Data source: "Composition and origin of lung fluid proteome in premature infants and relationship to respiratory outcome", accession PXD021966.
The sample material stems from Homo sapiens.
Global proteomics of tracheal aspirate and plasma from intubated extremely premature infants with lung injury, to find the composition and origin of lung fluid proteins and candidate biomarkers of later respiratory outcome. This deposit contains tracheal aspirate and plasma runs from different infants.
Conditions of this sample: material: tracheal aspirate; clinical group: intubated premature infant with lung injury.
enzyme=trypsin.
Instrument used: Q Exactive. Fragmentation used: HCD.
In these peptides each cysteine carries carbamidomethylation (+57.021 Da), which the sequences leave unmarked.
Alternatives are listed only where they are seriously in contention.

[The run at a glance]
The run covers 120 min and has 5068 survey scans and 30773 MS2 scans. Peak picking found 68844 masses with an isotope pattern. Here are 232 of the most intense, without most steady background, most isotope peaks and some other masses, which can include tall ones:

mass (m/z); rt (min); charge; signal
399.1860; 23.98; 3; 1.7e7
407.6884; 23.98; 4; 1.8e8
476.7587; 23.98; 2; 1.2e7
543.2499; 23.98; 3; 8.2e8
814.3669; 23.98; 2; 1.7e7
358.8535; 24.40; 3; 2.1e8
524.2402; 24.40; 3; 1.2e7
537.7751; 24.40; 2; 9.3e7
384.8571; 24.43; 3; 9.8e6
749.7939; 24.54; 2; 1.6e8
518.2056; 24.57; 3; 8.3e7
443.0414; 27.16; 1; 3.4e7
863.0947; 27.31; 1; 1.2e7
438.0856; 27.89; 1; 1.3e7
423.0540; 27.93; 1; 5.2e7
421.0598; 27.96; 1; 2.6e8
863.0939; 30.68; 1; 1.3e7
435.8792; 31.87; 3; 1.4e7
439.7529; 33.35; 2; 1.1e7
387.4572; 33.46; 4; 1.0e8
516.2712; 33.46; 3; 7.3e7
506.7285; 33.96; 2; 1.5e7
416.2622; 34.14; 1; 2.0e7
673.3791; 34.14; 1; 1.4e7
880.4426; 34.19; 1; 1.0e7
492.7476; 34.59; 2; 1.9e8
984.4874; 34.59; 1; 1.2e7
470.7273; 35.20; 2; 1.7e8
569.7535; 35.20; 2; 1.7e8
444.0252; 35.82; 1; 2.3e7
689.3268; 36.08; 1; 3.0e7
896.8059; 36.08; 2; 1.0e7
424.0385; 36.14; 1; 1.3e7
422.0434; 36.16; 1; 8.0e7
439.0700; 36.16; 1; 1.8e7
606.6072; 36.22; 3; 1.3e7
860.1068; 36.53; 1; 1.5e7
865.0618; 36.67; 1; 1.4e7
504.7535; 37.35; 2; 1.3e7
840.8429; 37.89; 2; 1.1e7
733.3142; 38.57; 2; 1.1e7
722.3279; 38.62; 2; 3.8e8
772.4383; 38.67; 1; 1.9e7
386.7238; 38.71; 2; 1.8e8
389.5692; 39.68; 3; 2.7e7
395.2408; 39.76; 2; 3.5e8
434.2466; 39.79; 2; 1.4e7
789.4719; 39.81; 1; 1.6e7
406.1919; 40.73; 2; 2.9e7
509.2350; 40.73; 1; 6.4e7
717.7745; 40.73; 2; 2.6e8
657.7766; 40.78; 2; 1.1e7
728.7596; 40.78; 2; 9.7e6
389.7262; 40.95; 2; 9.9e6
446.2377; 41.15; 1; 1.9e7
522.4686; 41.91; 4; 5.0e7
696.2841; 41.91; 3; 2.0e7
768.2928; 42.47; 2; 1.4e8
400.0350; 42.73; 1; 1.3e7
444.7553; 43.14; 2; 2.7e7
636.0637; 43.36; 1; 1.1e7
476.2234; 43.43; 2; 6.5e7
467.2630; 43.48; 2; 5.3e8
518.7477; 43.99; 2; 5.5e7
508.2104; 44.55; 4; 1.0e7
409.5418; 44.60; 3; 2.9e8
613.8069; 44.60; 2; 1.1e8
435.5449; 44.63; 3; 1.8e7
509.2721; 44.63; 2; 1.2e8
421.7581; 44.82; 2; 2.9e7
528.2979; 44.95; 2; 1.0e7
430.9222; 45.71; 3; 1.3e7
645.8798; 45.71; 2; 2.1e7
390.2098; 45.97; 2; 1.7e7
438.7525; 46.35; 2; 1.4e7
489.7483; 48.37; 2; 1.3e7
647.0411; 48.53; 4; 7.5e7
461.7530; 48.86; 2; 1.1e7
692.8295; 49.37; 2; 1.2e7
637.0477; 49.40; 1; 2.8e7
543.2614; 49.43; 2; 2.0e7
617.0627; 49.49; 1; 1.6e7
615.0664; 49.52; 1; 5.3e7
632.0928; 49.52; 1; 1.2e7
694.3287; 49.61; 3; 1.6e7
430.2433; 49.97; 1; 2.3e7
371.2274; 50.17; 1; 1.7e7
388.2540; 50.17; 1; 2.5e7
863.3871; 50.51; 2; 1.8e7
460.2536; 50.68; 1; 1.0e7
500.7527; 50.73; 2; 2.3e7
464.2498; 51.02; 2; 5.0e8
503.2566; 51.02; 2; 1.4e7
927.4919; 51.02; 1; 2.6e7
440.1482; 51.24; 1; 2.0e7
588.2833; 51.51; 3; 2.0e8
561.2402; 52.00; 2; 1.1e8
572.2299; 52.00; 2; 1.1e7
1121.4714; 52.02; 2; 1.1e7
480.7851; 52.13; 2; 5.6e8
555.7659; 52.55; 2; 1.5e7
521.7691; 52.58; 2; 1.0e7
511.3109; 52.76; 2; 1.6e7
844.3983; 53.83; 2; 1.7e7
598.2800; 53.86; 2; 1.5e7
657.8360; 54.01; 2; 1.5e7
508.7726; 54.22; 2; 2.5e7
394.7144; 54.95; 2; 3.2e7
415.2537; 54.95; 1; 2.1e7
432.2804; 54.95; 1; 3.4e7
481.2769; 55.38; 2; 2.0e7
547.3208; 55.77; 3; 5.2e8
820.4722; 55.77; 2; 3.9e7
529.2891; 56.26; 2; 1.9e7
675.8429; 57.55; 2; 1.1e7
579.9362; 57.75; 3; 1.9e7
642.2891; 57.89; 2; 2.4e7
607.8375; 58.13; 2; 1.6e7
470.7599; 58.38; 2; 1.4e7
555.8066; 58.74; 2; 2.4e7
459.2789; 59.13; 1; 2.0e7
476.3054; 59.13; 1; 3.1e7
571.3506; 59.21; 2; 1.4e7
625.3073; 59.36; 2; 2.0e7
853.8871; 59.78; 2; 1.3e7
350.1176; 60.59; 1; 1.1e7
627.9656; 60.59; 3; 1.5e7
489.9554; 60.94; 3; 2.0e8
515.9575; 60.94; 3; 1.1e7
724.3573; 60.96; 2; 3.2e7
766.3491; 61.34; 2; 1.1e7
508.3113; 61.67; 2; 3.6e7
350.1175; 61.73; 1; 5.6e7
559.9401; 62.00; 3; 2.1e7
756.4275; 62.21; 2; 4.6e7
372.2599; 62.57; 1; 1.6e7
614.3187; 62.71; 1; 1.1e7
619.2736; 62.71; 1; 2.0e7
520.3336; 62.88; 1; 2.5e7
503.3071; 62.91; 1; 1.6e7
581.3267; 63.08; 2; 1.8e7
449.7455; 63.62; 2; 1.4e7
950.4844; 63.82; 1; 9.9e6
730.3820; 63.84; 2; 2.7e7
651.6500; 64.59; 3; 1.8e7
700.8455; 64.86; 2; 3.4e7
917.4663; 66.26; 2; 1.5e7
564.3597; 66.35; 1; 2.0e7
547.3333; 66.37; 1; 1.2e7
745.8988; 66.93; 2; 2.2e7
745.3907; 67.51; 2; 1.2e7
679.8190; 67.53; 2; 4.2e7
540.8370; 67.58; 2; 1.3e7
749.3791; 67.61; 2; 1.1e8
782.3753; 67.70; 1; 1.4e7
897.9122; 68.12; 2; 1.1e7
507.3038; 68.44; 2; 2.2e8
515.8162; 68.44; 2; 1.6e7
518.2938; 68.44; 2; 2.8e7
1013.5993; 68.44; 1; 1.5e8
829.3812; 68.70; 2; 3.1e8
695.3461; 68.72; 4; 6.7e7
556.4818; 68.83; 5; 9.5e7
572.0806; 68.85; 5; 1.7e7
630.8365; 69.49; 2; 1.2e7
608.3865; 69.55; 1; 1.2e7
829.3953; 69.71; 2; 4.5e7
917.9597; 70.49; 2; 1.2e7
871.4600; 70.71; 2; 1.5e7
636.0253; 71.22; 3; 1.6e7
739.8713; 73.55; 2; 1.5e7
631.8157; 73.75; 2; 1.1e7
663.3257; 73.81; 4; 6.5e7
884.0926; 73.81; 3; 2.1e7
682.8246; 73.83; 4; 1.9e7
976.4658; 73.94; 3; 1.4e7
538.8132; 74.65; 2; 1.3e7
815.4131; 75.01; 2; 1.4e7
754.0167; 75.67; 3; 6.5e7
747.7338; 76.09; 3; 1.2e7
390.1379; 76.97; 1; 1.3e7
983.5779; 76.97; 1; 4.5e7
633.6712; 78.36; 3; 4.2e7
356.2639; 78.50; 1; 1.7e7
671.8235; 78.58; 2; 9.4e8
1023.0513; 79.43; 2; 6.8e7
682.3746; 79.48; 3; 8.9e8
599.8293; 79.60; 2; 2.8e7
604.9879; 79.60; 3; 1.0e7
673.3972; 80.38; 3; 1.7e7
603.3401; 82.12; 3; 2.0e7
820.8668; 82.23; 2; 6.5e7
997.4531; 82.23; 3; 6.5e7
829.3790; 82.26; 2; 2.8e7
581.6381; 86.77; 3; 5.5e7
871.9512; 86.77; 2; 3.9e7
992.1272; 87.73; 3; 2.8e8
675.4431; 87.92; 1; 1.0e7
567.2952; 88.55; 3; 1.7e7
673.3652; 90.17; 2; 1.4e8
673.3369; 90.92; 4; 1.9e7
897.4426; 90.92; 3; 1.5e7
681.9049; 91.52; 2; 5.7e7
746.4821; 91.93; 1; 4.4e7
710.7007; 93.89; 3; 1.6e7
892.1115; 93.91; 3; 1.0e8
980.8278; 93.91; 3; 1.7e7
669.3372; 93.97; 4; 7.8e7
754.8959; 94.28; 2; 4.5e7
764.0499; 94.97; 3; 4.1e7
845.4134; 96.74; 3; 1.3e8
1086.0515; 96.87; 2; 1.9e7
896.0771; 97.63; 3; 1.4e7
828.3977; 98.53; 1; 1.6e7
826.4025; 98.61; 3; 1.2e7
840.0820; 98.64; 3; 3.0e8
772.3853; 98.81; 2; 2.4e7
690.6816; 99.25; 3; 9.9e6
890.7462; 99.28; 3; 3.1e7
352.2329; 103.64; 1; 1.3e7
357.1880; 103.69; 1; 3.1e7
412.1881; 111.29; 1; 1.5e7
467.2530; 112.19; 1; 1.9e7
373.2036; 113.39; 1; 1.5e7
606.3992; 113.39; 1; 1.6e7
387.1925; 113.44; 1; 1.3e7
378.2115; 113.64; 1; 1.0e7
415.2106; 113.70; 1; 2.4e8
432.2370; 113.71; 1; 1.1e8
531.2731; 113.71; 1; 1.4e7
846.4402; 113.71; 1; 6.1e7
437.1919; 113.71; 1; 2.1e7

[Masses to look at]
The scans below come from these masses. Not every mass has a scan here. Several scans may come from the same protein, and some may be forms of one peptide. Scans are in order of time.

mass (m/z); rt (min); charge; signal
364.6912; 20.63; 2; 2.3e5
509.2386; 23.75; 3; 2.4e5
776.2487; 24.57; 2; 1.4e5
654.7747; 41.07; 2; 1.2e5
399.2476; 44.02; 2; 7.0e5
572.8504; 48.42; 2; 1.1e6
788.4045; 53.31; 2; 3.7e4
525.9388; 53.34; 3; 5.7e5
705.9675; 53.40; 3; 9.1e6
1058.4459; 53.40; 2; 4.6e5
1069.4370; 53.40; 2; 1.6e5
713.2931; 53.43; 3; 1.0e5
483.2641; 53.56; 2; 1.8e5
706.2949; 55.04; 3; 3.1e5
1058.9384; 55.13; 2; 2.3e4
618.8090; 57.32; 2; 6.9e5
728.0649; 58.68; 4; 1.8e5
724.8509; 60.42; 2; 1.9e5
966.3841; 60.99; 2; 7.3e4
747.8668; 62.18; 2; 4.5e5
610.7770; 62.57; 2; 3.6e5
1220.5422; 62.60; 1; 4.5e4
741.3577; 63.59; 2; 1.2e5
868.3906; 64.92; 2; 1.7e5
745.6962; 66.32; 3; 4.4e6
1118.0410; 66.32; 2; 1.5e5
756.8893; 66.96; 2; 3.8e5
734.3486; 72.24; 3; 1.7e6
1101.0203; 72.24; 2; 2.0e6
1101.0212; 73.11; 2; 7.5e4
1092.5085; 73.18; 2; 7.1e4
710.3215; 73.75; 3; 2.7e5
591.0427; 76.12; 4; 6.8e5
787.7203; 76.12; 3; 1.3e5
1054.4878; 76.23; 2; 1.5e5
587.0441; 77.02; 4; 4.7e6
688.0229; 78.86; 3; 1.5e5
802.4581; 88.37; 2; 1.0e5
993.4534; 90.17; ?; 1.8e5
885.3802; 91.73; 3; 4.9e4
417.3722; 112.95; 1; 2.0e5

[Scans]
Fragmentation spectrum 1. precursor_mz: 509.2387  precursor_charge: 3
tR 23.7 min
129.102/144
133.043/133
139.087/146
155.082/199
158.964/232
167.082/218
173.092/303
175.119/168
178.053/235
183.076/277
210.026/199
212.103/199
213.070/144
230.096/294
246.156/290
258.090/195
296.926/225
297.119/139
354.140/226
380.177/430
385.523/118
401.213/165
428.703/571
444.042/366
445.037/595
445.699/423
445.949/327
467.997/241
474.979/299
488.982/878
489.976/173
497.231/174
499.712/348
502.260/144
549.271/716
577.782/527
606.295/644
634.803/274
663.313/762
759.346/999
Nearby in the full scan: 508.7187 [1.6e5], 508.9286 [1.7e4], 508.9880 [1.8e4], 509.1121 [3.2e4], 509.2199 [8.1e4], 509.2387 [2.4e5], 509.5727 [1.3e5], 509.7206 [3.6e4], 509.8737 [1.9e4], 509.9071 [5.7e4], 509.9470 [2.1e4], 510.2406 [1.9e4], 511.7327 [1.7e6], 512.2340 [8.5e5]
Proposed peptide: EAGGGGPDRGPEAEAR, highly likely
From: Chloride intracellular channel protein 6 (CLIC6, Q96NY7)
Labelled peaks: 173.092 [a2]; 175.119 [y1]; 183.076 [b2-H2O]; 212.103 [int GGP]; 246.156 [y2]; 297.119 [b4-H2O]; 354.140 [b5-H2O]; 549.271 [y10++]; 577.782 [y11++]; 606.295 [y12++]; 634.803 [y13++]; 663.313 [y14++]

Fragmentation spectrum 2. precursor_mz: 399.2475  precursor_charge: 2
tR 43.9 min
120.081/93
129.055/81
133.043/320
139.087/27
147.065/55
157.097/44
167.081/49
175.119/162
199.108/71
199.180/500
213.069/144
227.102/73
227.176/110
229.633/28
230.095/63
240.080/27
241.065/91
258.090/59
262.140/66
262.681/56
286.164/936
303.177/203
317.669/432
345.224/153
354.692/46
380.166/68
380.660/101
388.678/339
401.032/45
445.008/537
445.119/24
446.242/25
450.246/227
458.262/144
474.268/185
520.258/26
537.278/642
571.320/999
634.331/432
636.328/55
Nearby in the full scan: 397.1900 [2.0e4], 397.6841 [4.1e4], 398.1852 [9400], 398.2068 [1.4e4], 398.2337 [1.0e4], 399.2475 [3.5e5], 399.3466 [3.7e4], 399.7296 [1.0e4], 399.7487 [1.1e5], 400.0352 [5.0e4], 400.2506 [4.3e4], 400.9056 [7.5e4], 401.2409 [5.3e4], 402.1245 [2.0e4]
Proposed peptide: LIPEVAR, about even
From: BPI fold-containing family B member 2 (BPIFB2, Q8N4F0), if the peptide is right
Labelled peaks: 175.119 [y1]; 199.180 [a2]; 227.176 [b2]; 286.164 [y5++]; 345.224 [y3]; 474.268 [y4]; 571.320 [y5]

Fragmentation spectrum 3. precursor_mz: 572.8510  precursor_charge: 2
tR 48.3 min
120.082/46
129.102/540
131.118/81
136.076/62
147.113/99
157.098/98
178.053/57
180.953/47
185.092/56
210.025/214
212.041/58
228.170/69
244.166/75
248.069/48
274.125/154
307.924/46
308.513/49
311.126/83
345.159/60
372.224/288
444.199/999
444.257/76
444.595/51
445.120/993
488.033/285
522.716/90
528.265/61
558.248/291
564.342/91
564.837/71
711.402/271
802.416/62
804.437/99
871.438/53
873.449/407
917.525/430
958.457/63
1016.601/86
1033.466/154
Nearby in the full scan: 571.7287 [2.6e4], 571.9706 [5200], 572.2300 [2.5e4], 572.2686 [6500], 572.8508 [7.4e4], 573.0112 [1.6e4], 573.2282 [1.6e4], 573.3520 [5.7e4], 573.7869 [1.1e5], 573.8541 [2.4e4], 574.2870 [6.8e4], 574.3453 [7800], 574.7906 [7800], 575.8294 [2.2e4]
Proposed peptide: KVLTSLGDAIK, more likely than not
From: Hemoglobin subunit gamma-2 (HBG2, P69892) (or a close relative), if the peptide is right
Labelled peaks: 129.102 [y1-H2O]; 147.113 [y1]; 228.170 [b2]; 564.342 [prec-NH3++]; 804.437 [y8]; 917.525 [y9]; 1016.601 [y10]

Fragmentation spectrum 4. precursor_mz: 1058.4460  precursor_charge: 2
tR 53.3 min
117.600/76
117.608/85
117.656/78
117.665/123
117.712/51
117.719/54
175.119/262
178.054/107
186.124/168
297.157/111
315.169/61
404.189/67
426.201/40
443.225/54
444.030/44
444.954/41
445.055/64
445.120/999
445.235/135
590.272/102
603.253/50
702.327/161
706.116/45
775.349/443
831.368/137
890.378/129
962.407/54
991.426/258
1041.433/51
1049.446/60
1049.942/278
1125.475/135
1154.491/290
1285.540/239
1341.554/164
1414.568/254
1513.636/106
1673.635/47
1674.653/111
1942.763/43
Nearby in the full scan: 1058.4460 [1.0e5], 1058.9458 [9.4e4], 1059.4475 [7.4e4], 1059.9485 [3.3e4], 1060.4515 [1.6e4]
Proposed peptide: GKEQCVEMYTDGQWNDR, almost certain
From: Pulmonary surfactant-associated protein A1 (SFTPA1, Q8IWL2) (or a close relative)
Labelled peaks: 175.119 [y1]; 186.124 [b2]; 297.157 [b3-H2O]; 315.169 [b3]; 404.189 [y3]; 426.201 [b4-NH3]; 443.225 [b4]; 590.272 [y4]; 603.253 [b5]; 702.327 [b6]; 775.349 [y6]; 831.368 [b7]; 890.378 [y7]; 962.407 [b8]; 991.426 [y8]; 1049.446 [prec-H2O++]; 1049.942 [prec-NH3++]; 1125.475 [b9]; 1154.491 [y9]; 1285.540 [y10]; 1341.554 [b11]; 1414.568 [y11]; 1513.636 [y12]

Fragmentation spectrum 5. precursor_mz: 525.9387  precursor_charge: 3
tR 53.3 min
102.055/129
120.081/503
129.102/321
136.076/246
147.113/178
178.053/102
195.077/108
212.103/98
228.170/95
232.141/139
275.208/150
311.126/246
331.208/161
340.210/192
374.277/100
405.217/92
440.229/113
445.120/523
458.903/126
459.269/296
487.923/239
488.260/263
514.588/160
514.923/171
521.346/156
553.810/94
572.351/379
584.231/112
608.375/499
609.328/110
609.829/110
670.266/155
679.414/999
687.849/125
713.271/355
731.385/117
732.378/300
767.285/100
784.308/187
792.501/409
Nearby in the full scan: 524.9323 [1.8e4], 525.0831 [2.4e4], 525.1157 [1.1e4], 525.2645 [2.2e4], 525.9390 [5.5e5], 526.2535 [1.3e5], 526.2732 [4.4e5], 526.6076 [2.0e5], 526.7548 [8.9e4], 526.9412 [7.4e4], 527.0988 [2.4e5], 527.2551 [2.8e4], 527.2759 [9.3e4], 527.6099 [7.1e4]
Proposed peptide: NPEENEAIASFVKK, almost certain
From: Pulmonary surfactant-associated protein A1 (SFTPA1, Q8IWL2) (or a close relative)
Labelled peaks: 102.055 [imm E]; 120.081 [imm F]; 129.102 [y1-H2O]; 147.113 [y1]; 195.077 [b2-NH3]; 212.103 [b2]; 228.170 [int VK]; 275.208 [y2]; 331.208 [y6-H2O++]; 340.210 [y6++]; 374.277 [y3]; 487.923 [y13+++]; 488.260 [y13+++ isotope]; 521.346 [y4]; 553.810 [y10++]; 584.231 [b5]; 608.375 [y5]; 609.328 [y11-H2O++]; 609.829 [y11-NH3++]; 670.266 [int PEENEA]; 679.414 [y6]; 713.271 [b6]; 731.385 [y13++]; 767.285 [b7-NH3]; 784.308 [b7]; 792.501 [y7]

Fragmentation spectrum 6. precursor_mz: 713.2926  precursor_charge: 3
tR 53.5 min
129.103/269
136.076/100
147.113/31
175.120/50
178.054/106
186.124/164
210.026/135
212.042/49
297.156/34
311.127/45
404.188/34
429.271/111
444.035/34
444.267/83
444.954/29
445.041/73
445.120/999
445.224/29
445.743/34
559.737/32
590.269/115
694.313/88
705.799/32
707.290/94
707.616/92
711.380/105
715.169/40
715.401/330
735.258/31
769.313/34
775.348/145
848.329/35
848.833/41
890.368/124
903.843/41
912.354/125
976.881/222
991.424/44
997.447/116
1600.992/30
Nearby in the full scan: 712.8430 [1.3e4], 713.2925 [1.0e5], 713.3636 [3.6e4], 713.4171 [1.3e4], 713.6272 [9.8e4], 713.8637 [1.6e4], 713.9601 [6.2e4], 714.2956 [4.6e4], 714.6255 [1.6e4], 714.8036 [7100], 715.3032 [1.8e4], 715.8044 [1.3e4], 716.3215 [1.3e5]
Against scan 4, the neutral mass is about 21.98 Da heavier. The peaks in common include that scan's b2, y1, y3, y4, y6, y7 and y8.
Proposed peptide: GKEQCVEMYTDGQWNDR with a sodium ion in place of a proton (+21.982 Da); the site is not settled, highly likely
From: Pulmonary surfactant-associated protein A1 (SFTPA1, Q8IWL2) (or a close relative)
Labelled peaks: 136.076 [imm Y]; 175.120 [y1]; 186.124 [b2]; 297.156 [b3-H2O]; 404.188 [y3]; 590.269 [y4]; 707.290 [prec-H2O+++]; 707.616 [prec-NH3+++]; 775.348 [y6]; 848.329 [y13++]; 848.833 [y13++ isotope]; 890.368 [y7]; 903.843 [y14-NH3++]; 912.354 [y14++]; 976.881 [y15++]; 991.424 [y8]

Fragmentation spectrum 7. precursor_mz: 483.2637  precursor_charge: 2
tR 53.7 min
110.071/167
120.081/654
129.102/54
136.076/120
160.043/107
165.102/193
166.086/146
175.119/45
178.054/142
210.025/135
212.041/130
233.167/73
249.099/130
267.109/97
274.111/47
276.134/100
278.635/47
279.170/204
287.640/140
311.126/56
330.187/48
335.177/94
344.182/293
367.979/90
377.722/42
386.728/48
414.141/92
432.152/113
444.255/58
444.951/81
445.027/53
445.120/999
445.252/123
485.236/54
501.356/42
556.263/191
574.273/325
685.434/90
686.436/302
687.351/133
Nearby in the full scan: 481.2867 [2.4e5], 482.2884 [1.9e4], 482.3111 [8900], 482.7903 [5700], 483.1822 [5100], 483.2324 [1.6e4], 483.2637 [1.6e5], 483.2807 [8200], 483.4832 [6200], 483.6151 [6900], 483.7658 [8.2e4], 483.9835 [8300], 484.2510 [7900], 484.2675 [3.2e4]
Proposed peptide: EHVAHLLF, highly likely
From: Alpha-1-acid glycoprotein 2 (ORM2, P19652)
Labelled peaks: 110.071 [imm H]; 120.081 [imm F]; 166.086 [y1]; 249.099 [b2-H2O]; 267.109 [b2]; 278.635 [b5-H2O++]; 279.170 [y2]; 287.640 [b5++]; 335.177 [b6-H2O++]; 344.182 [b6++]; 556.263 [b5-H2O]; 574.273 [b5]; 687.351 [b6]

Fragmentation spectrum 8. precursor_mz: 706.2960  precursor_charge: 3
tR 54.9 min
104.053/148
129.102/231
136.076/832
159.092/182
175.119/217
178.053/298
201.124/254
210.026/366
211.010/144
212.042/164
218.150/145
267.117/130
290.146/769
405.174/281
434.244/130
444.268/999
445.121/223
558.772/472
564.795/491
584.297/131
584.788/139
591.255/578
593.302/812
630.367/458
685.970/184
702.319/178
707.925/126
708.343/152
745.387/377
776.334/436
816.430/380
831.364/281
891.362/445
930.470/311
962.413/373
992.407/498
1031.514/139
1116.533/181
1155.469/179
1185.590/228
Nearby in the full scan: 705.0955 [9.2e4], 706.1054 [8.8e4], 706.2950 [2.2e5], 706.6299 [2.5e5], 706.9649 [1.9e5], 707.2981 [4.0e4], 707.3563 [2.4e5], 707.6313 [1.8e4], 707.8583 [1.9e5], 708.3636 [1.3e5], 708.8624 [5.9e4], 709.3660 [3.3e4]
Relative to scan 4, this peptide measures about 0.99 Da heavier. Recurring here: scan 4's b6, b7, b8 and y1. Shifted by that mass: that scan's y3 to 405.174, y4 to 591.255, y6 to 776.334, y7 to 891.362, y8 to 992.407.
Proposed peptide: GKEQCVEMYTDGQWN[+0.9840]DR, almost certain
From: Pulmonary surfactant-associated protein A1 (SFTPA1, Q8IWL2) (or a close relative)
Labelled peaks: 104.053 [imm M]; 136.076 [imm Y]; 159.092 [imm W]; 175.119 [y1]; 290.146 [y2]; 405.174 [y3]; 591.255 [y4]; 702.319 [b6]; 776.334 [y6]; 831.364 [b7]; 891.362 [y7]; 962.413 [b8]; 992.407 [y8]; 1155.469 [y9]

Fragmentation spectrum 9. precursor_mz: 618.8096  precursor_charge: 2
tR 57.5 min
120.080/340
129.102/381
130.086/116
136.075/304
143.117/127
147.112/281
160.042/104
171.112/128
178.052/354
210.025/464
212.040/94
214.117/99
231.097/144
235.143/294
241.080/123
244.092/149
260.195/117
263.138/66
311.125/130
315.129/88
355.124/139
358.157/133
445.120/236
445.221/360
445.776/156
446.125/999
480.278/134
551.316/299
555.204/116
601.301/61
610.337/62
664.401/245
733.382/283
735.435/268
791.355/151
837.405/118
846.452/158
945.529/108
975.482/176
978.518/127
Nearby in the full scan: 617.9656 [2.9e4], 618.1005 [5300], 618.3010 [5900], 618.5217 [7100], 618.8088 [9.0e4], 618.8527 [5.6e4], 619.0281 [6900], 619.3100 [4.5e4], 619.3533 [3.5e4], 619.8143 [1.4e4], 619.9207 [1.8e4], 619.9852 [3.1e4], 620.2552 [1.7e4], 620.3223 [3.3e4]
Proposed peptide: EENEAIASFVK, almost certain
From: Pulmonary surfactant-associated protein A1 (SFTPA1, Q8IWL2) (or a close relative)
Labelled peaks: 120.080 [imm F]; 129.102 [y1-H2O]; 130.086 [y1-NH3]; 147.112 [y1]; 231.097 [a2]; 241.080 [b2-H2O]; 315.129 [int NEA]; 355.124 [b3-H2O]; 480.278 [y4]; 551.316 [y5]; 555.204 [b5-H2O]; 664.401 [y6]; 735.435 [y7]; 978.518 [y9]

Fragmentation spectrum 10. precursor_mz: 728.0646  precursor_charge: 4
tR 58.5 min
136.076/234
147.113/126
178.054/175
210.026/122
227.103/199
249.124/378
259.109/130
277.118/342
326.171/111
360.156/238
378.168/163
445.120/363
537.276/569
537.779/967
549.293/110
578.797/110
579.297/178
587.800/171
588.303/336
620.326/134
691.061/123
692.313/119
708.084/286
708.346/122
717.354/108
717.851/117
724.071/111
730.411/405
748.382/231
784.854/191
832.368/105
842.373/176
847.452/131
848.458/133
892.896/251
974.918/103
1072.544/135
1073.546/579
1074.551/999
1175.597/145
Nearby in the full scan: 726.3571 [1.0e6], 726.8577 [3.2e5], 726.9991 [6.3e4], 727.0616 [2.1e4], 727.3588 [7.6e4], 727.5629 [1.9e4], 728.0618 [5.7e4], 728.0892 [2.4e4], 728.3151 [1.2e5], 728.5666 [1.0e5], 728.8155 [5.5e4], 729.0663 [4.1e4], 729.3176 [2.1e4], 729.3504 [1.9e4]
Proposed peptide: GKEQCVEMYTDGQWNDRNCLYSR, about even
From: Pulmonary surfactant-associated protein A1 (SFTPA1, Q8IWL2) (or a close relative), if the peptide is right
Labelled peaks: 136.076 [imm Y]; 692.313 [y10++]; 784.854 [y12++]; 842.373 [y13++]; 892.896 [y14++]

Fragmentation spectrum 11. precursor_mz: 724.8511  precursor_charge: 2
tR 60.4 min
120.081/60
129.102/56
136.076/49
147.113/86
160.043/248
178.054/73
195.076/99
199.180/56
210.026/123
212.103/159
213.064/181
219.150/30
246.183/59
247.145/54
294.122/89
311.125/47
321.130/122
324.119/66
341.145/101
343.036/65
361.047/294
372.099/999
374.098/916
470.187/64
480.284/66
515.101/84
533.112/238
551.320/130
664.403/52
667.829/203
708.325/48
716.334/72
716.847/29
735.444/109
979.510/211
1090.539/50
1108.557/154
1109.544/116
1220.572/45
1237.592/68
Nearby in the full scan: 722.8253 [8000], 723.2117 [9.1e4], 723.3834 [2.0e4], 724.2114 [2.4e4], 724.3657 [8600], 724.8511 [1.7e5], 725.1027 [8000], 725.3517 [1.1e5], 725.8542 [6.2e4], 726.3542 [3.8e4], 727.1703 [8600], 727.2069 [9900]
Compared with scan 5, the neutral mass is about 127.11 Da lighter. Recurring here: scan 5's b2 and y1. Shifted by that mass, divided by the ion's charge: scan 5's y13++ to 667.829 (y12++ here).
Proposed peptide: NPEEN[+0.9840]EAIASFVK, highly likely
From: Pulmonary surfactant-associated protein A1 (SFTPA1, Q8IWL2) (or a close relative)
Labelled peaks: 120.081 [imm F]; 129.102 [y1-H2O]; 147.113 [y1]; 195.076 [b2-NH3]; 212.103 [b2]; 246.183 [y2]; 324.119 [b3-NH3]; 341.145 [b3]; 470.187 [b4]; 480.284 [y4]; 551.320 [y5]; 664.403 [y6]; 667.829 [y12++]; 716.334 [prec-NH3++]; 735.444 [y7]; 979.510 [y9]; 1090.539 [y10-H2O]; 1108.557 [y10]; 1220.572 [y11-NH3]; 1237.592 [y11]

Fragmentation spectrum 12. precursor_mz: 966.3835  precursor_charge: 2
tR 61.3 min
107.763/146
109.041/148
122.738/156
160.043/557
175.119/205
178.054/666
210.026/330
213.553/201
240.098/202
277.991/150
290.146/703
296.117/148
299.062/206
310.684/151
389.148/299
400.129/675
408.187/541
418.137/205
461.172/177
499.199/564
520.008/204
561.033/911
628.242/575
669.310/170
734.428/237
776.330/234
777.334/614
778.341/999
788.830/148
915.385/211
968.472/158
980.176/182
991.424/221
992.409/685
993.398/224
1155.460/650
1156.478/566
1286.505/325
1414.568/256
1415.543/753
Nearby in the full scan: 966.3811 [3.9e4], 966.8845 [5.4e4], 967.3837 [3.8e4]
Against scan 8, this peptide measures about 185.11 Da lighter. The peaks in common include scan 8's y1, y2, y6, y8 and y9.
Proposed peptide: EQCVEMYTDGQWN[+0.9840]DR, highly likely
From: Pulmonary surfactant-associated protein A1 (SFTPA1, Q8IWL2) (or a close relative)
Labelled peaks: 175.119 [y1]; 240.098 [b2-H2O]; 290.146 [y2]; 389.148 [int CVE]; 400.129 [b3-H2O]; 418.137 [b3]; 499.199 [b4-H2O]; 628.242 [b5-H2O]; 776.330 [y6]; 992.409 [y8]; 1155.460 [y9]; 1286.505 [y10]; 1415.543 [y11]

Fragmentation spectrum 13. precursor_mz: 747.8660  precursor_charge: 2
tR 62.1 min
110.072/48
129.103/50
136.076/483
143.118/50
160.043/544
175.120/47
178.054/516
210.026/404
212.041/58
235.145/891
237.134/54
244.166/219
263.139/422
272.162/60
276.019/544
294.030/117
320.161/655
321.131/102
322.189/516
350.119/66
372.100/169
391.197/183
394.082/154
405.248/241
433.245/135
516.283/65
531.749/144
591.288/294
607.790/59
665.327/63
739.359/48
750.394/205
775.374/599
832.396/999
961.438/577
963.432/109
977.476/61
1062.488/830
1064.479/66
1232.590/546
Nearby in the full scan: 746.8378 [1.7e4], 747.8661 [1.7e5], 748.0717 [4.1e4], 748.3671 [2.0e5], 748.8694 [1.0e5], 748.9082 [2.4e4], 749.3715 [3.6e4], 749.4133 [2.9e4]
Proposed peptide: YVGLTEGPSPGDFR, almost certain
From: Pulmonary surfactant-associated protein A1 (SFTPA1, Q8IWL2) (or a close relative)
Labelled peaks: 136.076 [imm Y]; 175.120 [y1]; 235.145 [a2]; 263.139 [b2]; 272.162 [int GLT]; 320.161 [b3]; 322.189 [y2]; 405.248 [a4]; 433.245 [b4]; 516.283 [b5-H2O]; 531.749 [y10++]; 591.288 [y5]; 607.790 [y12-H2O++]; 739.359 [prec-NH3++]; 775.374 [y7]; 832.396 [y8]; 961.438 [y9]; 1062.488 [y10]; 1232.590 [y12]

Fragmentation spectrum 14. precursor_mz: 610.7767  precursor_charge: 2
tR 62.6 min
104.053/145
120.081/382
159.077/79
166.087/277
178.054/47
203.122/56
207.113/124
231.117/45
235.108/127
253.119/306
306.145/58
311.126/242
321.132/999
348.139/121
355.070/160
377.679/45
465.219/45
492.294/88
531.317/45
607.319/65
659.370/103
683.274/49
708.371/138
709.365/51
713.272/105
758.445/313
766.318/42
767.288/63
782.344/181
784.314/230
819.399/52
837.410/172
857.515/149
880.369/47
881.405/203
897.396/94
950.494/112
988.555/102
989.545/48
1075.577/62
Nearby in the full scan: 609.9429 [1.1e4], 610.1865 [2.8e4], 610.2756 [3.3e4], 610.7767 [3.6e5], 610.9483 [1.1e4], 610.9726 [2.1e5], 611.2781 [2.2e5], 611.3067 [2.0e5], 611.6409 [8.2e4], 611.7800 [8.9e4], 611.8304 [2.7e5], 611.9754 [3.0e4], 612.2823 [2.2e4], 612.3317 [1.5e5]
Compared with scan 5, the neutral mass is about 355.26 Da lighter. Recurring here: that scan's b6 and b7. Shifted by that mass: scan 5's y4 to 166.087 (y1 here), y5 to 253.119 (y2 here).
Proposed peptide: NPEENEAIASF, almost certain
From: Pulmonary surfactant-associated protein A1 (SFTPA1, Q8IWL2) (or a close relative)
Labelled peaks: 120.081 [imm F]; 166.087 [y1]; 235.108 [y2-H2O]; 253.119 [y2]; 306.145 [y3-H2O]; 713.272 [b6]; 767.288 [b7-NH3]; 784.314 [b7]; 880.369 [b8-NH3]; 897.396 [b8]

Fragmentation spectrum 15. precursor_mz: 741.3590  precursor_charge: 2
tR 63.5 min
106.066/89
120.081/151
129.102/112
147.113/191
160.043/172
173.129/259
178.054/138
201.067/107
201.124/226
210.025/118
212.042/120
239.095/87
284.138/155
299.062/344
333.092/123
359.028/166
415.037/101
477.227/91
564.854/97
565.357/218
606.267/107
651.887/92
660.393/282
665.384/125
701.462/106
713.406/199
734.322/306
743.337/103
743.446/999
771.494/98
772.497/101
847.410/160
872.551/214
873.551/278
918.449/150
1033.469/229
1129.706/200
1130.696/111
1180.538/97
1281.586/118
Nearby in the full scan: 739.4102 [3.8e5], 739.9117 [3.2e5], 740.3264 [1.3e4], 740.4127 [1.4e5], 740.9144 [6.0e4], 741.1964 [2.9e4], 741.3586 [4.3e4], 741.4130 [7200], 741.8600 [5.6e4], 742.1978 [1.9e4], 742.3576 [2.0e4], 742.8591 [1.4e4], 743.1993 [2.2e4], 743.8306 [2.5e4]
Proposed peptide: SITFDAIQEACAR, almost certain
From: Pulmonary surfactant-associated protein A1 (SFTPA1, Q8IWL2) (or a close relative)
Labelled peaks: 120.081 [imm F]; 173.129 [a2]; 201.124 [b2]; 477.227 [y4]; 606.267 [y5]; 734.322 [y6]; 847.410 [y7]; 918.449 [y8]; 1033.469 [y9]; 1180.538 [y10]; 1281.586 [y11]

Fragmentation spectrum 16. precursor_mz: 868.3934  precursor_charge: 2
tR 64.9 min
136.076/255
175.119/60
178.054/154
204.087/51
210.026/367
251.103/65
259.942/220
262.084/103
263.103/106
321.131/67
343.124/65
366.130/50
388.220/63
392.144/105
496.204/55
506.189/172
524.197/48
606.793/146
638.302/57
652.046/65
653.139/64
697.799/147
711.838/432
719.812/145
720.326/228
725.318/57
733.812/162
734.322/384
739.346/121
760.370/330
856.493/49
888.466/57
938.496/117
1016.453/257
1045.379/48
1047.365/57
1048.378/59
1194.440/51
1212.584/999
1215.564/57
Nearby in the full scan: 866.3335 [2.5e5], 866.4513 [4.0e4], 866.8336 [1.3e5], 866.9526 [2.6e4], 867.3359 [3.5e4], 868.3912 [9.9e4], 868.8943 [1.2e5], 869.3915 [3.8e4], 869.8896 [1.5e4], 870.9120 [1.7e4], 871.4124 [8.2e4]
Proposed peptide: YSDGTPVNYTNWYR, almost certain
From: Pulmonary surfactant-associated protein A1 (SFTPA1, Q8IWL2) (or a close relative)
Labelled peaks: 136.076 [imm Y]; 175.119 [y1]; 251.103 [b2]; 366.130 [b3]; 496.204 [a5]; 506.189 [b5-H2O]; 524.197 [b5]; 606.793 [y9++]; 638.302 [y4]; 720.326 [b7]; 734.322 [y12-H2O++]; 739.346 [y5]; 1016.453 [y7]; 1212.584 [y9]

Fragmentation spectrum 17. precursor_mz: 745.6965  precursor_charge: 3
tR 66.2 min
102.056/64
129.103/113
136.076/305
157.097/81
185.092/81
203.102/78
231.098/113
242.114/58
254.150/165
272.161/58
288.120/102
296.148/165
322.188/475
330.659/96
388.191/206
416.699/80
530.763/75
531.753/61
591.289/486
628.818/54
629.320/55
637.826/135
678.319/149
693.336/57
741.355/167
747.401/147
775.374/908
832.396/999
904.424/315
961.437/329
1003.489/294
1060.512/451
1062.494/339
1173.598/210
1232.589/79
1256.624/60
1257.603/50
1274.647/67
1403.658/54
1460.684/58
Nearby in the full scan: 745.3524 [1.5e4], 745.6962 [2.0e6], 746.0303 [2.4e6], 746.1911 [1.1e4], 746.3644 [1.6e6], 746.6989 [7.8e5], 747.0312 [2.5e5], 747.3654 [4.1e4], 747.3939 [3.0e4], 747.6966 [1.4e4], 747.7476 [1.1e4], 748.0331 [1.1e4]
Relative to scan 13, this peptide measures about 740.35 Da heavier. Recurring here: scan 13's y2, y5, y7, y8, y9, y10, y10++ and y12. Shifted by that mass: scan 13's b2 to 1003.489 (b8 here), b3 to 1060.512 (b9 here), b4 to 1173.598 (b10 here).
Proposed peptide: KYNTYAYVGLTEGPSPGDFR, almost certain
From: Pulmonary surfactant-associated protein A1 (SFTPA1, Q8IWL2) (or a close relative)
Labelled peaks: 102.056 [imm E]; 129.103 [int VG-CO]; 136.076 [imm Y]; 157.097 [int VG]; 185.092 [int PS]; 203.102 [int TE-CO]; 231.098 [int TE]; 242.114 [int GPS]; 254.150 [int GLT-H2O]; 272.161 [int GLT]; 288.120 [int TEG]; 296.148 [y5++]; 322.188 [y2]; 330.659 [y6-H2O++]; 388.191 [y7++]; 416.699 [y8++]; 530.763 [b9++]; 531.753 [y10++]; 591.289 [y5]; 628.818 [b11-H2O++]; 629.320 [b11-NH3++]; 637.826 [b11++]; 678.319 [y6]; 693.336 [b12-H2O++]; 741.355 [b6]; 775.374 [y7]; 832.396 [y8]; 904.424 [b7]; 961.437 [y9]; 1003.489 [b8]; 1060.512 [b9]; 1062.494 [y10]; 1173.598 [b10]; 1232.589 [y12]; 1256.624 [b11-H2O]; 1257.603 [b11-NH3]; 1274.647 [b11]

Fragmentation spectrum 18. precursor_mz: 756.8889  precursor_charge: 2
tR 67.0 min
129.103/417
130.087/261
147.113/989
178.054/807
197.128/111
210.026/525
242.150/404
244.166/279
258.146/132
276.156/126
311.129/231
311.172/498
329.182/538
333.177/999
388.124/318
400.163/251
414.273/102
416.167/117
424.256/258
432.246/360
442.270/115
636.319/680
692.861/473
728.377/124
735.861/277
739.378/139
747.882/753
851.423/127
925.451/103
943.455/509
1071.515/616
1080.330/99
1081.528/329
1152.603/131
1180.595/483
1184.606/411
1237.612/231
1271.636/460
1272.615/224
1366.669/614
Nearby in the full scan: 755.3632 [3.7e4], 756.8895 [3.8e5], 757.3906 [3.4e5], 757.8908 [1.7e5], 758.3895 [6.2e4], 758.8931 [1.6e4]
Proposed peptide: none found

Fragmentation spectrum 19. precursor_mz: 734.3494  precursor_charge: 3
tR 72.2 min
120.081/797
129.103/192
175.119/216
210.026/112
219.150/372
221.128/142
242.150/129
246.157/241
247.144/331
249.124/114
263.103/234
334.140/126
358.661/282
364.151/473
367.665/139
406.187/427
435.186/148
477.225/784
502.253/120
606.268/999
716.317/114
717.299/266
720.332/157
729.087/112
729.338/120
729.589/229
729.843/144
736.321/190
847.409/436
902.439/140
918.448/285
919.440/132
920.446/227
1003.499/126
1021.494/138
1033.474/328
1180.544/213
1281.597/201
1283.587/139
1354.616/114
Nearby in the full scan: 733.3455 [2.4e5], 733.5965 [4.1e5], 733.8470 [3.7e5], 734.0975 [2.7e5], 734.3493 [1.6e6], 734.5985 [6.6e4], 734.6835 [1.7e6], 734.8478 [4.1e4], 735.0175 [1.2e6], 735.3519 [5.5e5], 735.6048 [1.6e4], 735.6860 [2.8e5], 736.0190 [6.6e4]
Relative to scan 15, the neutral mass is about 719.32 Da heavier. The peaks in common include that scan's y4, y5, y7, y8, y9, y10 and y11. Shifted by that mass: that scan's b2 to 920.446 (b9 here).
Proposed peptide: VFSSNGQSITFDAIQEACAR, almost certain
From: Pulmonary surfactant-associated protein A1 (SFTPA1, Q8IWL2) (or a close relative)
Labelled peaks: 120.081 [imm F]; 175.119 [y1]; 219.150 [a2]; 221.128 [int TF-CO]; 242.150 [int IQ]; 246.157 [y2]; 247.144 [b2]; 249.124 [int TF]; 263.103 [int FD]; 334.140 [int FDA]; 358.661 [y6-H2O++]; 364.151 [int TFD]; 367.665 [y6++]; 406.187 [y3]; 435.186 [int TFDA]; 477.225 [y4]; 606.268 [y5]; 716.317 [y6-H2O]; 717.299 [y6-NH3]; 720.332 [b7]; 847.409 [y7]; 902.439 [b9-H2O]; 918.448 [y8]; 920.446 [b9]; 1021.494 [b10]; 1033.474 [y9]; 1180.544 [y10]; 1281.597 [y11]; 1283.587 [b12]; 1354.616 [b13]

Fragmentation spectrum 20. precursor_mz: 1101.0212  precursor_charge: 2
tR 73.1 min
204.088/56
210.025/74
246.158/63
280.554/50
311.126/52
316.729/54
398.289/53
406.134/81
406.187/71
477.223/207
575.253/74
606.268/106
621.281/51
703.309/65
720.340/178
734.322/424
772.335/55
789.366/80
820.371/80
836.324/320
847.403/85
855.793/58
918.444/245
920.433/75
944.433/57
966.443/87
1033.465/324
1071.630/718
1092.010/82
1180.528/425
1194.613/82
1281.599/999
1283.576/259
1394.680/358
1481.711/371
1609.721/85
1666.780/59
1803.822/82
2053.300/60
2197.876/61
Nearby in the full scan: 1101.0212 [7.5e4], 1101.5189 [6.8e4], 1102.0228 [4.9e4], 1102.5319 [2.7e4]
Same neutral mass as scan 19, at another charge. Recurring here: scan 19's y3, y4, y5, y7, y8, y9, y10 and y11.
Proposed peptide: VFSSNGQSITFDAIQEACAR, almost certain
From: Pulmonary surfactant-associated protein A1 (SFTPA1, Q8IWL2) (or a close relative)
Labelled peaks: 246.158 [y2]; 406.187 [y3]; 477.223 [y4]; 575.253 [b6-NH3]; 606.268 [y5]; 703.309 [b7-NH3]; 720.340 [b7]; 734.322 [y6]; 789.366 [b8-H2O]; 847.403 [y7]; 918.444 [y8]; 920.433 [b9]; 1033.465 [y9]; 1092.010 [prec-H2O++]; 1180.528 [y10]; 1281.599 [y11]; 1283.576 [b12]; 1394.680 [y12]; 1481.711 [y13]; 1666.780 [y15]

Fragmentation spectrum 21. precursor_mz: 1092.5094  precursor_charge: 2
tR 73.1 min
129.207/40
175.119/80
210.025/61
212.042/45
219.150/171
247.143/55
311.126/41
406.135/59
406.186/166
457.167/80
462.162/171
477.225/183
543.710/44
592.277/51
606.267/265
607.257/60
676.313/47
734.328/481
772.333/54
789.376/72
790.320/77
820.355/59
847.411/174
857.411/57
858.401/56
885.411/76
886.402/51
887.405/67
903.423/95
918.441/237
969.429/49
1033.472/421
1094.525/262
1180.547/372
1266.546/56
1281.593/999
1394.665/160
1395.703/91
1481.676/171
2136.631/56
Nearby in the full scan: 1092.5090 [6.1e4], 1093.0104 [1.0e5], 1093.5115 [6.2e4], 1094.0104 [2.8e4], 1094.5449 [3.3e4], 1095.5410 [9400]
Compared with scan 19, this peptide measures about 17.02 Da lighter. Shared peaks include that scan's y3, y4, y5, y7, y8, y9, y10 and y11. Shifted by that mass: scan 19's b9 to 903.423, b12 to 1266.546.
Proposed peptide: VFSSNGQ[-17.0265]SITFDAIQEACAR, about even or VFSSN[-17.0265]GQSITFDAIQEACAR, less likely
The fragments leave the site open.
From: Pulmonary surfactant-associated protein A1 (SFTPA1, Q8IWL2) (or a close relative), if the peptide is right
Labelled peaks under the best match: 175.119 [y1]; 219.150 [a2]; 247.143 [b2]; 406.186 [y3]; 477.225 [y4]; 592.277 [b6]; 606.267 [y5]; 734.328 [y6]; 772.333 [b8-H2O]; 847.411 [y7]; 885.411 [b9-H2O]; 886.402 [b9-NH3]; 903.423 [b9]; 918.441 [y8]; 969.429 [y18++]; 1033.472 [y9]; 1180.547 [y10]; 1266.546 [b12]; 1281.593 [y11]; 1394.665 [y12]

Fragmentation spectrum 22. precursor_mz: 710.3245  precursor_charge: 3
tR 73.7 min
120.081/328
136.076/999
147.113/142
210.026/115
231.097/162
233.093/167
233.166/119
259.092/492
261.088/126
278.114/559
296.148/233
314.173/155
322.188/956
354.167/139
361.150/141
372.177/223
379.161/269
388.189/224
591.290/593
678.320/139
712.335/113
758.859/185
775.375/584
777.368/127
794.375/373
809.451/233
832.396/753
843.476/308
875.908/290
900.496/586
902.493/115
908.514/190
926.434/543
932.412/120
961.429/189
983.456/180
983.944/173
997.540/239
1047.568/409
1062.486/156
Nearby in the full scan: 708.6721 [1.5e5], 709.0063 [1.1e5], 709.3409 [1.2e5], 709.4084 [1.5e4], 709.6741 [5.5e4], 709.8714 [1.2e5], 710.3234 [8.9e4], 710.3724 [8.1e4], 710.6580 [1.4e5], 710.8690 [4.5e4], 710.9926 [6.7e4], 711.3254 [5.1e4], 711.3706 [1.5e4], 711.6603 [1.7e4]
Proposed peptide: not identified

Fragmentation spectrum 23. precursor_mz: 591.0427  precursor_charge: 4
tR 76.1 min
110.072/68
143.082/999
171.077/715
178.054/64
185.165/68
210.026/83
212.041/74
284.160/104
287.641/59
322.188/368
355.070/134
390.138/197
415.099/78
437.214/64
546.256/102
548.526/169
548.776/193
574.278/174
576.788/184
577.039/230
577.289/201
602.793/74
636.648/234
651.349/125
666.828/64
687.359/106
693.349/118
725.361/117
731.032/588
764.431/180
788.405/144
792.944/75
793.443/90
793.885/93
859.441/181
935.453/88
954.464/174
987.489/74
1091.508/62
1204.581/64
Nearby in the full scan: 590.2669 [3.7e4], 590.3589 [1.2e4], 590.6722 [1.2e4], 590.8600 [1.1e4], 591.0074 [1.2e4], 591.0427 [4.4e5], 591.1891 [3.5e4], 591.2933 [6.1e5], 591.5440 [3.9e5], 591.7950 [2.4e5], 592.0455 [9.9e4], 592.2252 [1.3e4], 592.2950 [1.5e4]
Proposed peptide: GP[+15.9949]P[+15.9949]GLPAH[+15.9949]LDEELQATLHDFR, about even or GP[+15.9949]P[+15.9949]GLP[+15.9949]AHLDEELQATLHDFR, less likely
The fragments leave the site open.
From: Pulmonary surfactant-associated protein A1 (SFTPA1, Q8IWL2) (or a close relative), if the peptide is right
Labelled peaks under the best match: 110.072 [imm H]; 143.082 [a2]; 171.077 [b2]; 284.160 [int P[+15.9949]GL]; 287.641 [y4++]; 322.188 [y2]; 437.214 [y3]; 548.526 [y19++++]; 548.776 [y19++++ isotope]; 574.278 [y4]; 576.788 [y20++++]; 577.039 [y20++++ isotope]; 577.289 [y20++++ 2nd isotope]; 636.648 [y16+++]; 687.359 [y5]; 693.349 [y18+++]; 731.032 [y19+++]; 788.405 [y6]; 793.885 [y13++]; 859.441 [y7]; 954.464 [y16++]

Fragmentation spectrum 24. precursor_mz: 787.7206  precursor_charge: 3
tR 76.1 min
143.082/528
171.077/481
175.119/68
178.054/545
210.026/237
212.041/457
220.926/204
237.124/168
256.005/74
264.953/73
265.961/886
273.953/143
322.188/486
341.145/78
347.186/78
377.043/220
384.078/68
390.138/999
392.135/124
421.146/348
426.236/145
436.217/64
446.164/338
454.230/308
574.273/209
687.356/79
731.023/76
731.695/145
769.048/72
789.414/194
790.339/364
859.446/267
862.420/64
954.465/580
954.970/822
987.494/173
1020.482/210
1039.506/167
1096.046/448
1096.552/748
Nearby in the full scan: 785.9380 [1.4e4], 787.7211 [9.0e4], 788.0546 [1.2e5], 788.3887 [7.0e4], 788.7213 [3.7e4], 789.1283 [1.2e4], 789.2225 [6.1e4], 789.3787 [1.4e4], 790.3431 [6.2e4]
Proposed peptide: GP[+15.9949]P[+15.9949]GLP[+15.9949]AHLDEELQATLHDFR, more likely than not or GP[+15.9949]P[+15.9949]GLPAH[+15.9949]LDEELQATLHDFR, less likely
The fragments leave the site open.
From: Pulmonary surfactant-associated protein A1 (SFTPA1, Q8IWL2) (or a close relative), if the peptide is right
Labelled peaks under the best match: 143.082 [a2]; 171.077 [b2]; 175.119 [y1]; 322.188 [y2]; 341.145 [b4]; 426.236 [a5]; 436.217 [b5-H2O]; 454.230 [b5]; 574.273 [y4]; 687.356 [y5]; 859.446 [y7]; 862.420 [y14++]; 954.465 [y16++]; 954.970 [y16++ isotope]; 987.494 [y8]; 1020.482 [b19++]; 1039.506 [y18++]; 1096.046 [y19++]; 1096.552 [y19++ isotope]

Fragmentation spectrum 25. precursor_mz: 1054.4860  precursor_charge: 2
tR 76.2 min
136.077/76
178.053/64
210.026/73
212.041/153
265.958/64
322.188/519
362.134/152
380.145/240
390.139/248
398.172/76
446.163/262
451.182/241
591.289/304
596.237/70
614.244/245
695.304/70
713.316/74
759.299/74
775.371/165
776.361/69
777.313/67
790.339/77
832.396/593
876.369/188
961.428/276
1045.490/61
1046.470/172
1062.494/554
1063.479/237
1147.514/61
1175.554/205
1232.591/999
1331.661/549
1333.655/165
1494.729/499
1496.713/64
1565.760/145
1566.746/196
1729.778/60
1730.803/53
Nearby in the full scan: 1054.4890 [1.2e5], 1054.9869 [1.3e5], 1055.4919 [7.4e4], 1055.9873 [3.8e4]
Relative to scan 17, the neutral mass is about 127.11 Da lighter. Recurring here: that scan's y2, y5, y7, y8, y9, y10 and y12. Shifted by that mass: that scan's b6 to 614.244 (b5 here), b7 to 777.313 (b6 here), b8 to 876.369 (b7 here), b10 to 1046.470 (b9 here), b11 to 1147.514 (b10 here).
Proposed peptide: YN[+0.9840]TYAYVGLTEGPSPGDFR, almost certain
From: Pulmonary surfactant-associated protein A1 (SFTPA1, Q8IWL2) (or a close relative)
Labelled peaks: 136.077 [imm Y]; 322.188 [y2]; 362.134 [b3-H2O]; 380.145 [b3]; 398.172 [int YAY]; 451.182 [int N[+0.9840]TYA]; 591.289 [y5]; 596.237 [b5-H2O]; 614.244 [b5]; 759.299 [b6-H2O]; 775.371 [y7]; 777.313 [b6]; 832.396 [y8]; 876.369 [b7]; 961.428 [y9]; 1045.490 [prec-H2O++]; 1046.470 [b9]; 1062.494 [y10]; 1147.514 [b10]; 1175.554 [y11]; 1232.591 [y12]; 1331.661 [y13]; 1494.729 [y14]; 1565.760 [y15]

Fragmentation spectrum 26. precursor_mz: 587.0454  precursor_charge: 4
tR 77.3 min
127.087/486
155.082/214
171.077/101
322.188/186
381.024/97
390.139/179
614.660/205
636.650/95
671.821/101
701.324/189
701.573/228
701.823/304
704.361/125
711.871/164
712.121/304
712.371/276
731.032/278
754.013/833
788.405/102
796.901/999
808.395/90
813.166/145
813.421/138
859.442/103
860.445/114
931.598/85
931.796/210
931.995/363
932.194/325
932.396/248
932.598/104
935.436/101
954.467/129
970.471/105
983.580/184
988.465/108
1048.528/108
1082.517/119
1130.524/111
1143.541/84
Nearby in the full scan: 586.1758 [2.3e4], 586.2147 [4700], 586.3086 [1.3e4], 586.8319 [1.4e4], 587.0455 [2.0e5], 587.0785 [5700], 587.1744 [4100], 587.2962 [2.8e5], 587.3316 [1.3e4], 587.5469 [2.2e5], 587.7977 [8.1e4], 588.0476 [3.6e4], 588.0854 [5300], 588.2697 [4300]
Proposed peptide: unidentified

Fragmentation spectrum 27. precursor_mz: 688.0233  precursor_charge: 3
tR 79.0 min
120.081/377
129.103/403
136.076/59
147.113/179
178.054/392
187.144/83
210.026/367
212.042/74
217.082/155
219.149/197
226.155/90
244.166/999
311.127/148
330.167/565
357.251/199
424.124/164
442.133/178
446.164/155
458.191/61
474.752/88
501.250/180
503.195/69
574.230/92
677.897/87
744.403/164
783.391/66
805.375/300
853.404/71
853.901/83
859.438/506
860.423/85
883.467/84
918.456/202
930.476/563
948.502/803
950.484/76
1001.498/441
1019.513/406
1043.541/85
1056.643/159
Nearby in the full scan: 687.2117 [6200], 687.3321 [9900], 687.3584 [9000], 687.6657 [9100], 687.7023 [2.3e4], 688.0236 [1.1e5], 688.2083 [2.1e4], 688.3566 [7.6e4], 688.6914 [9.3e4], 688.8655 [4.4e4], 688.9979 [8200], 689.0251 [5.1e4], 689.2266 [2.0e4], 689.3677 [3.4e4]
Proposed peptide: KFLDGDELTLADCNLLPK, almost certain
From: Chloride intracellular channel protein 6 (CLIC6, Q96NY7) (or a close relative)
Labelled peaks: 120.081 [imm F]; 129.103 [y1-H2O]; 147.113 [y1]; 226.155 [y2-H2O]; 244.166 [y2]; 357.251 [y3]; 501.250 [b9-H2O++]; 503.195 [int DCNL]; 744.403 [y6]; 805.375 [b7]; 853.404 [b15++]; 853.901 [b15++ isotope]; 859.438 [y7]; 918.456 [b8]; 930.476 [y8]; 1001.498 [b9-H2O]; 1019.513 [b9]; 1043.541 [y9]

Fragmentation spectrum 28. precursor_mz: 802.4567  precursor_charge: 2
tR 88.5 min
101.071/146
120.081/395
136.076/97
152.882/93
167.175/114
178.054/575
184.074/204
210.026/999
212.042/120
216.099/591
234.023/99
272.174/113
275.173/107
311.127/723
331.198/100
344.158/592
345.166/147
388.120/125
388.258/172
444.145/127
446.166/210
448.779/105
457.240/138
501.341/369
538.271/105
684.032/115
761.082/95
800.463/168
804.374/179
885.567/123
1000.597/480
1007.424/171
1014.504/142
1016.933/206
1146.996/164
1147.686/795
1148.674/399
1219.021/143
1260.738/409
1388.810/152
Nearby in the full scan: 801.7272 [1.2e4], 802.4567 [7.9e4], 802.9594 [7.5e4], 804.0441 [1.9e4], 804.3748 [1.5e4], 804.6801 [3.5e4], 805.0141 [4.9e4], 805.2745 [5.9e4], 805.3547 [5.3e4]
Proposed peptide: SQQLFDSALLLLQK, almost certain
From: BPI fold-containing family B member 2 (BPIFB2, Q8N4F0)
Labelled peaks: 101.071 [imm Q]; 120.081 [imm F]; 216.099 [b2]; 275.173 [y2]; 344.158 [b3]; 388.258 [y3]; 457.240 [b4]; 501.341 [y4]; 885.567 [y8]; 1000.597 [y9]; 1147.686 [y10]; 1260.738 [y11]; 1388.810 [y12]

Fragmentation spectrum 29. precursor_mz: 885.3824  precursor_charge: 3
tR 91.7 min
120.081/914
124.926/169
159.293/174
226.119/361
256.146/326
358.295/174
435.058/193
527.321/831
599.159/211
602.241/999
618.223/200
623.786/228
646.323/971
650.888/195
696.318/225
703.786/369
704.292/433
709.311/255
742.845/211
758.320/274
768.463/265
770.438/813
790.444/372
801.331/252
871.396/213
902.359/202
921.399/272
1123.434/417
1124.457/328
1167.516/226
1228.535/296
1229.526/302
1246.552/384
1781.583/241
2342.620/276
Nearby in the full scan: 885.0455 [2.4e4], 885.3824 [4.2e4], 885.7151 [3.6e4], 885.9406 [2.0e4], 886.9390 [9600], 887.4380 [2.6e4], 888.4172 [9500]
Proposed peptide: no reliable match

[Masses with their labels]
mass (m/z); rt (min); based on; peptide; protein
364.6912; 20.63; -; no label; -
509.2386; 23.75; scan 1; EAGGGGPDRGPEAEAR; CLIC6
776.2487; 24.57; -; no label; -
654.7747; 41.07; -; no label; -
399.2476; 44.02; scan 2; LIPEVAR (uncertain); BPIFB2, if the peptide is right
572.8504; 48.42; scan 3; KVLTSLGDAIK (uncertain); HBG2 (or a close relative), if the peptide is right
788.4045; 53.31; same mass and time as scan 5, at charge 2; NPEENEAIASFVKK; SFTPA1 (or a close relative)
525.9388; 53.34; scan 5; NPEENEAIASFVKK; SFTPA1 (or a close relative)
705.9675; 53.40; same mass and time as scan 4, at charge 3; GKEQCVEMYTDGQWNDR; SFTPA1 (or a close relative)
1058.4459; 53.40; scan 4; GKEQCVEMYTDGQWNDR; SFTPA1 (or a close relative)
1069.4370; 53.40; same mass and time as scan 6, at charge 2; GKEQCVEMYTDGQWNDR plus a sodium ion in place of a proton (+21.982 Da), site not determined; SFTPA1 (or a close relative)
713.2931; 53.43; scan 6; GKEQCVEMYTDGQWNDR + a sodium ion in place of a proton (+21.982 Da) (site open); SFTPA1 (or a close relative)
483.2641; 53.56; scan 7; EHVAHLLF; ORM2
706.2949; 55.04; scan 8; GKEQCVEMYTDGQWN[+0.9840]DR; SFTPA1 (or a close relative)
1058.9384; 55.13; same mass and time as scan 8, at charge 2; GKEQCVEMYTDGQWN[+0.9840]DR; SFTPA1 (or a close relative)
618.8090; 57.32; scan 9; EENEAIASFVK; SFTPA1 (or a close relative)
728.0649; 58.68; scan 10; GKEQCVEMYTDGQWNDRNCLYSR (uncertain); SFTPA1 (or a close relative), if the peptide is right
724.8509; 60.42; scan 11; NPEEN[+0.9840]EAIASFVK; SFTPA1 (or a close relative)
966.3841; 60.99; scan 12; EQCVEMYTDGQWN[+0.9840]DR; SFTPA1 (or a close relative)
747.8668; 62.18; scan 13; YVGLTEGPSPGDFR; SFTPA1 (or a close relative)
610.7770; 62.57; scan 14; NPEENEAIASF; SFTPA1 (or a close relative)
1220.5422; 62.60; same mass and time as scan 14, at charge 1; NPEENEAIASF; SFTPA1 (or a close relative)
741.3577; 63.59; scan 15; SITFDAIQEACAR; SFTPA1 (or a close relative)
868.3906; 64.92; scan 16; YSDGTPVNYTNWYR; SFTPA1 (or a close relative)
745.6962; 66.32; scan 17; KYNTYAYVGLTEGPSPGDFR; SFTPA1 (or a close relative)
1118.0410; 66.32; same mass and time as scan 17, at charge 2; KYNTYAYVGLTEGPSPGDFR; SFTPA1 (or a close relative)
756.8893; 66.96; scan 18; no label; -
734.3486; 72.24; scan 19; VFSSNGQSITFDAIQEACAR; SFTPA1 (or a close relative)
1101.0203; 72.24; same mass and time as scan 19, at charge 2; VFSSNGQSITFDAIQEACAR; SFTPA1 (or a close relative)
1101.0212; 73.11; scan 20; VFSSNGQSITFDAIQEACAR; SFTPA1 (or a close relative)
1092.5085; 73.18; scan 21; VFSSNGQ[-17.0265]SITFDAIQEACAR (uncertain); SFTPA1 (or a close relative), if the peptide is right
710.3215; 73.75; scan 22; no label; -
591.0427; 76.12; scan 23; GP[+15.9949]P[+15.9949]GLPAH[+15.9949]LDEELQATLHDFR (only a guess); SFTPA1 (or a close relative), if the peptide is right
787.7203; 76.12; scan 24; GP[+15.9949]P[+15.9949]GLP[+15.9949]AHLDEELQATLHDFR (uncertain); SFTPA1 (or a close relative), if the peptide is right
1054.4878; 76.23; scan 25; YN[+0.9840]TYAYVGLTEGPSPGDFR; SFTPA1 (or a close relative)
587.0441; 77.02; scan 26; no label; -
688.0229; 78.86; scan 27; KFLDGDELTLADCNLLPK; CLIC6 (or a close relative)
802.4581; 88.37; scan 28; SQQLFDSALLLLQK; BPIFB2
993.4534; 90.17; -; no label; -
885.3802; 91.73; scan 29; no label; -
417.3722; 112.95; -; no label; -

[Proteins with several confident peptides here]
- Scans 1 and 27: 2 peptides of Chloride intracellular channel protein 6 (CLIC6, Q96NY7). These scans cover residues 59-74 and 629-646 of its 704 residues. 1 of the peptides could also come from a close relative.
- Scans 4, 5, 6, 8, 9, 11, 12, 13, 14, 15, 16, 17, 19, 20 and 25: 12 peptides of Pulmonary surfactant-associated protein A1 (SFTPA1, Q8IWL2). These scans cover residues 138-157, 167-213 and 220-236 of its 248 residues. Each could also come from a close relative. Scans 10, 21, 23 and 24 may belong here too.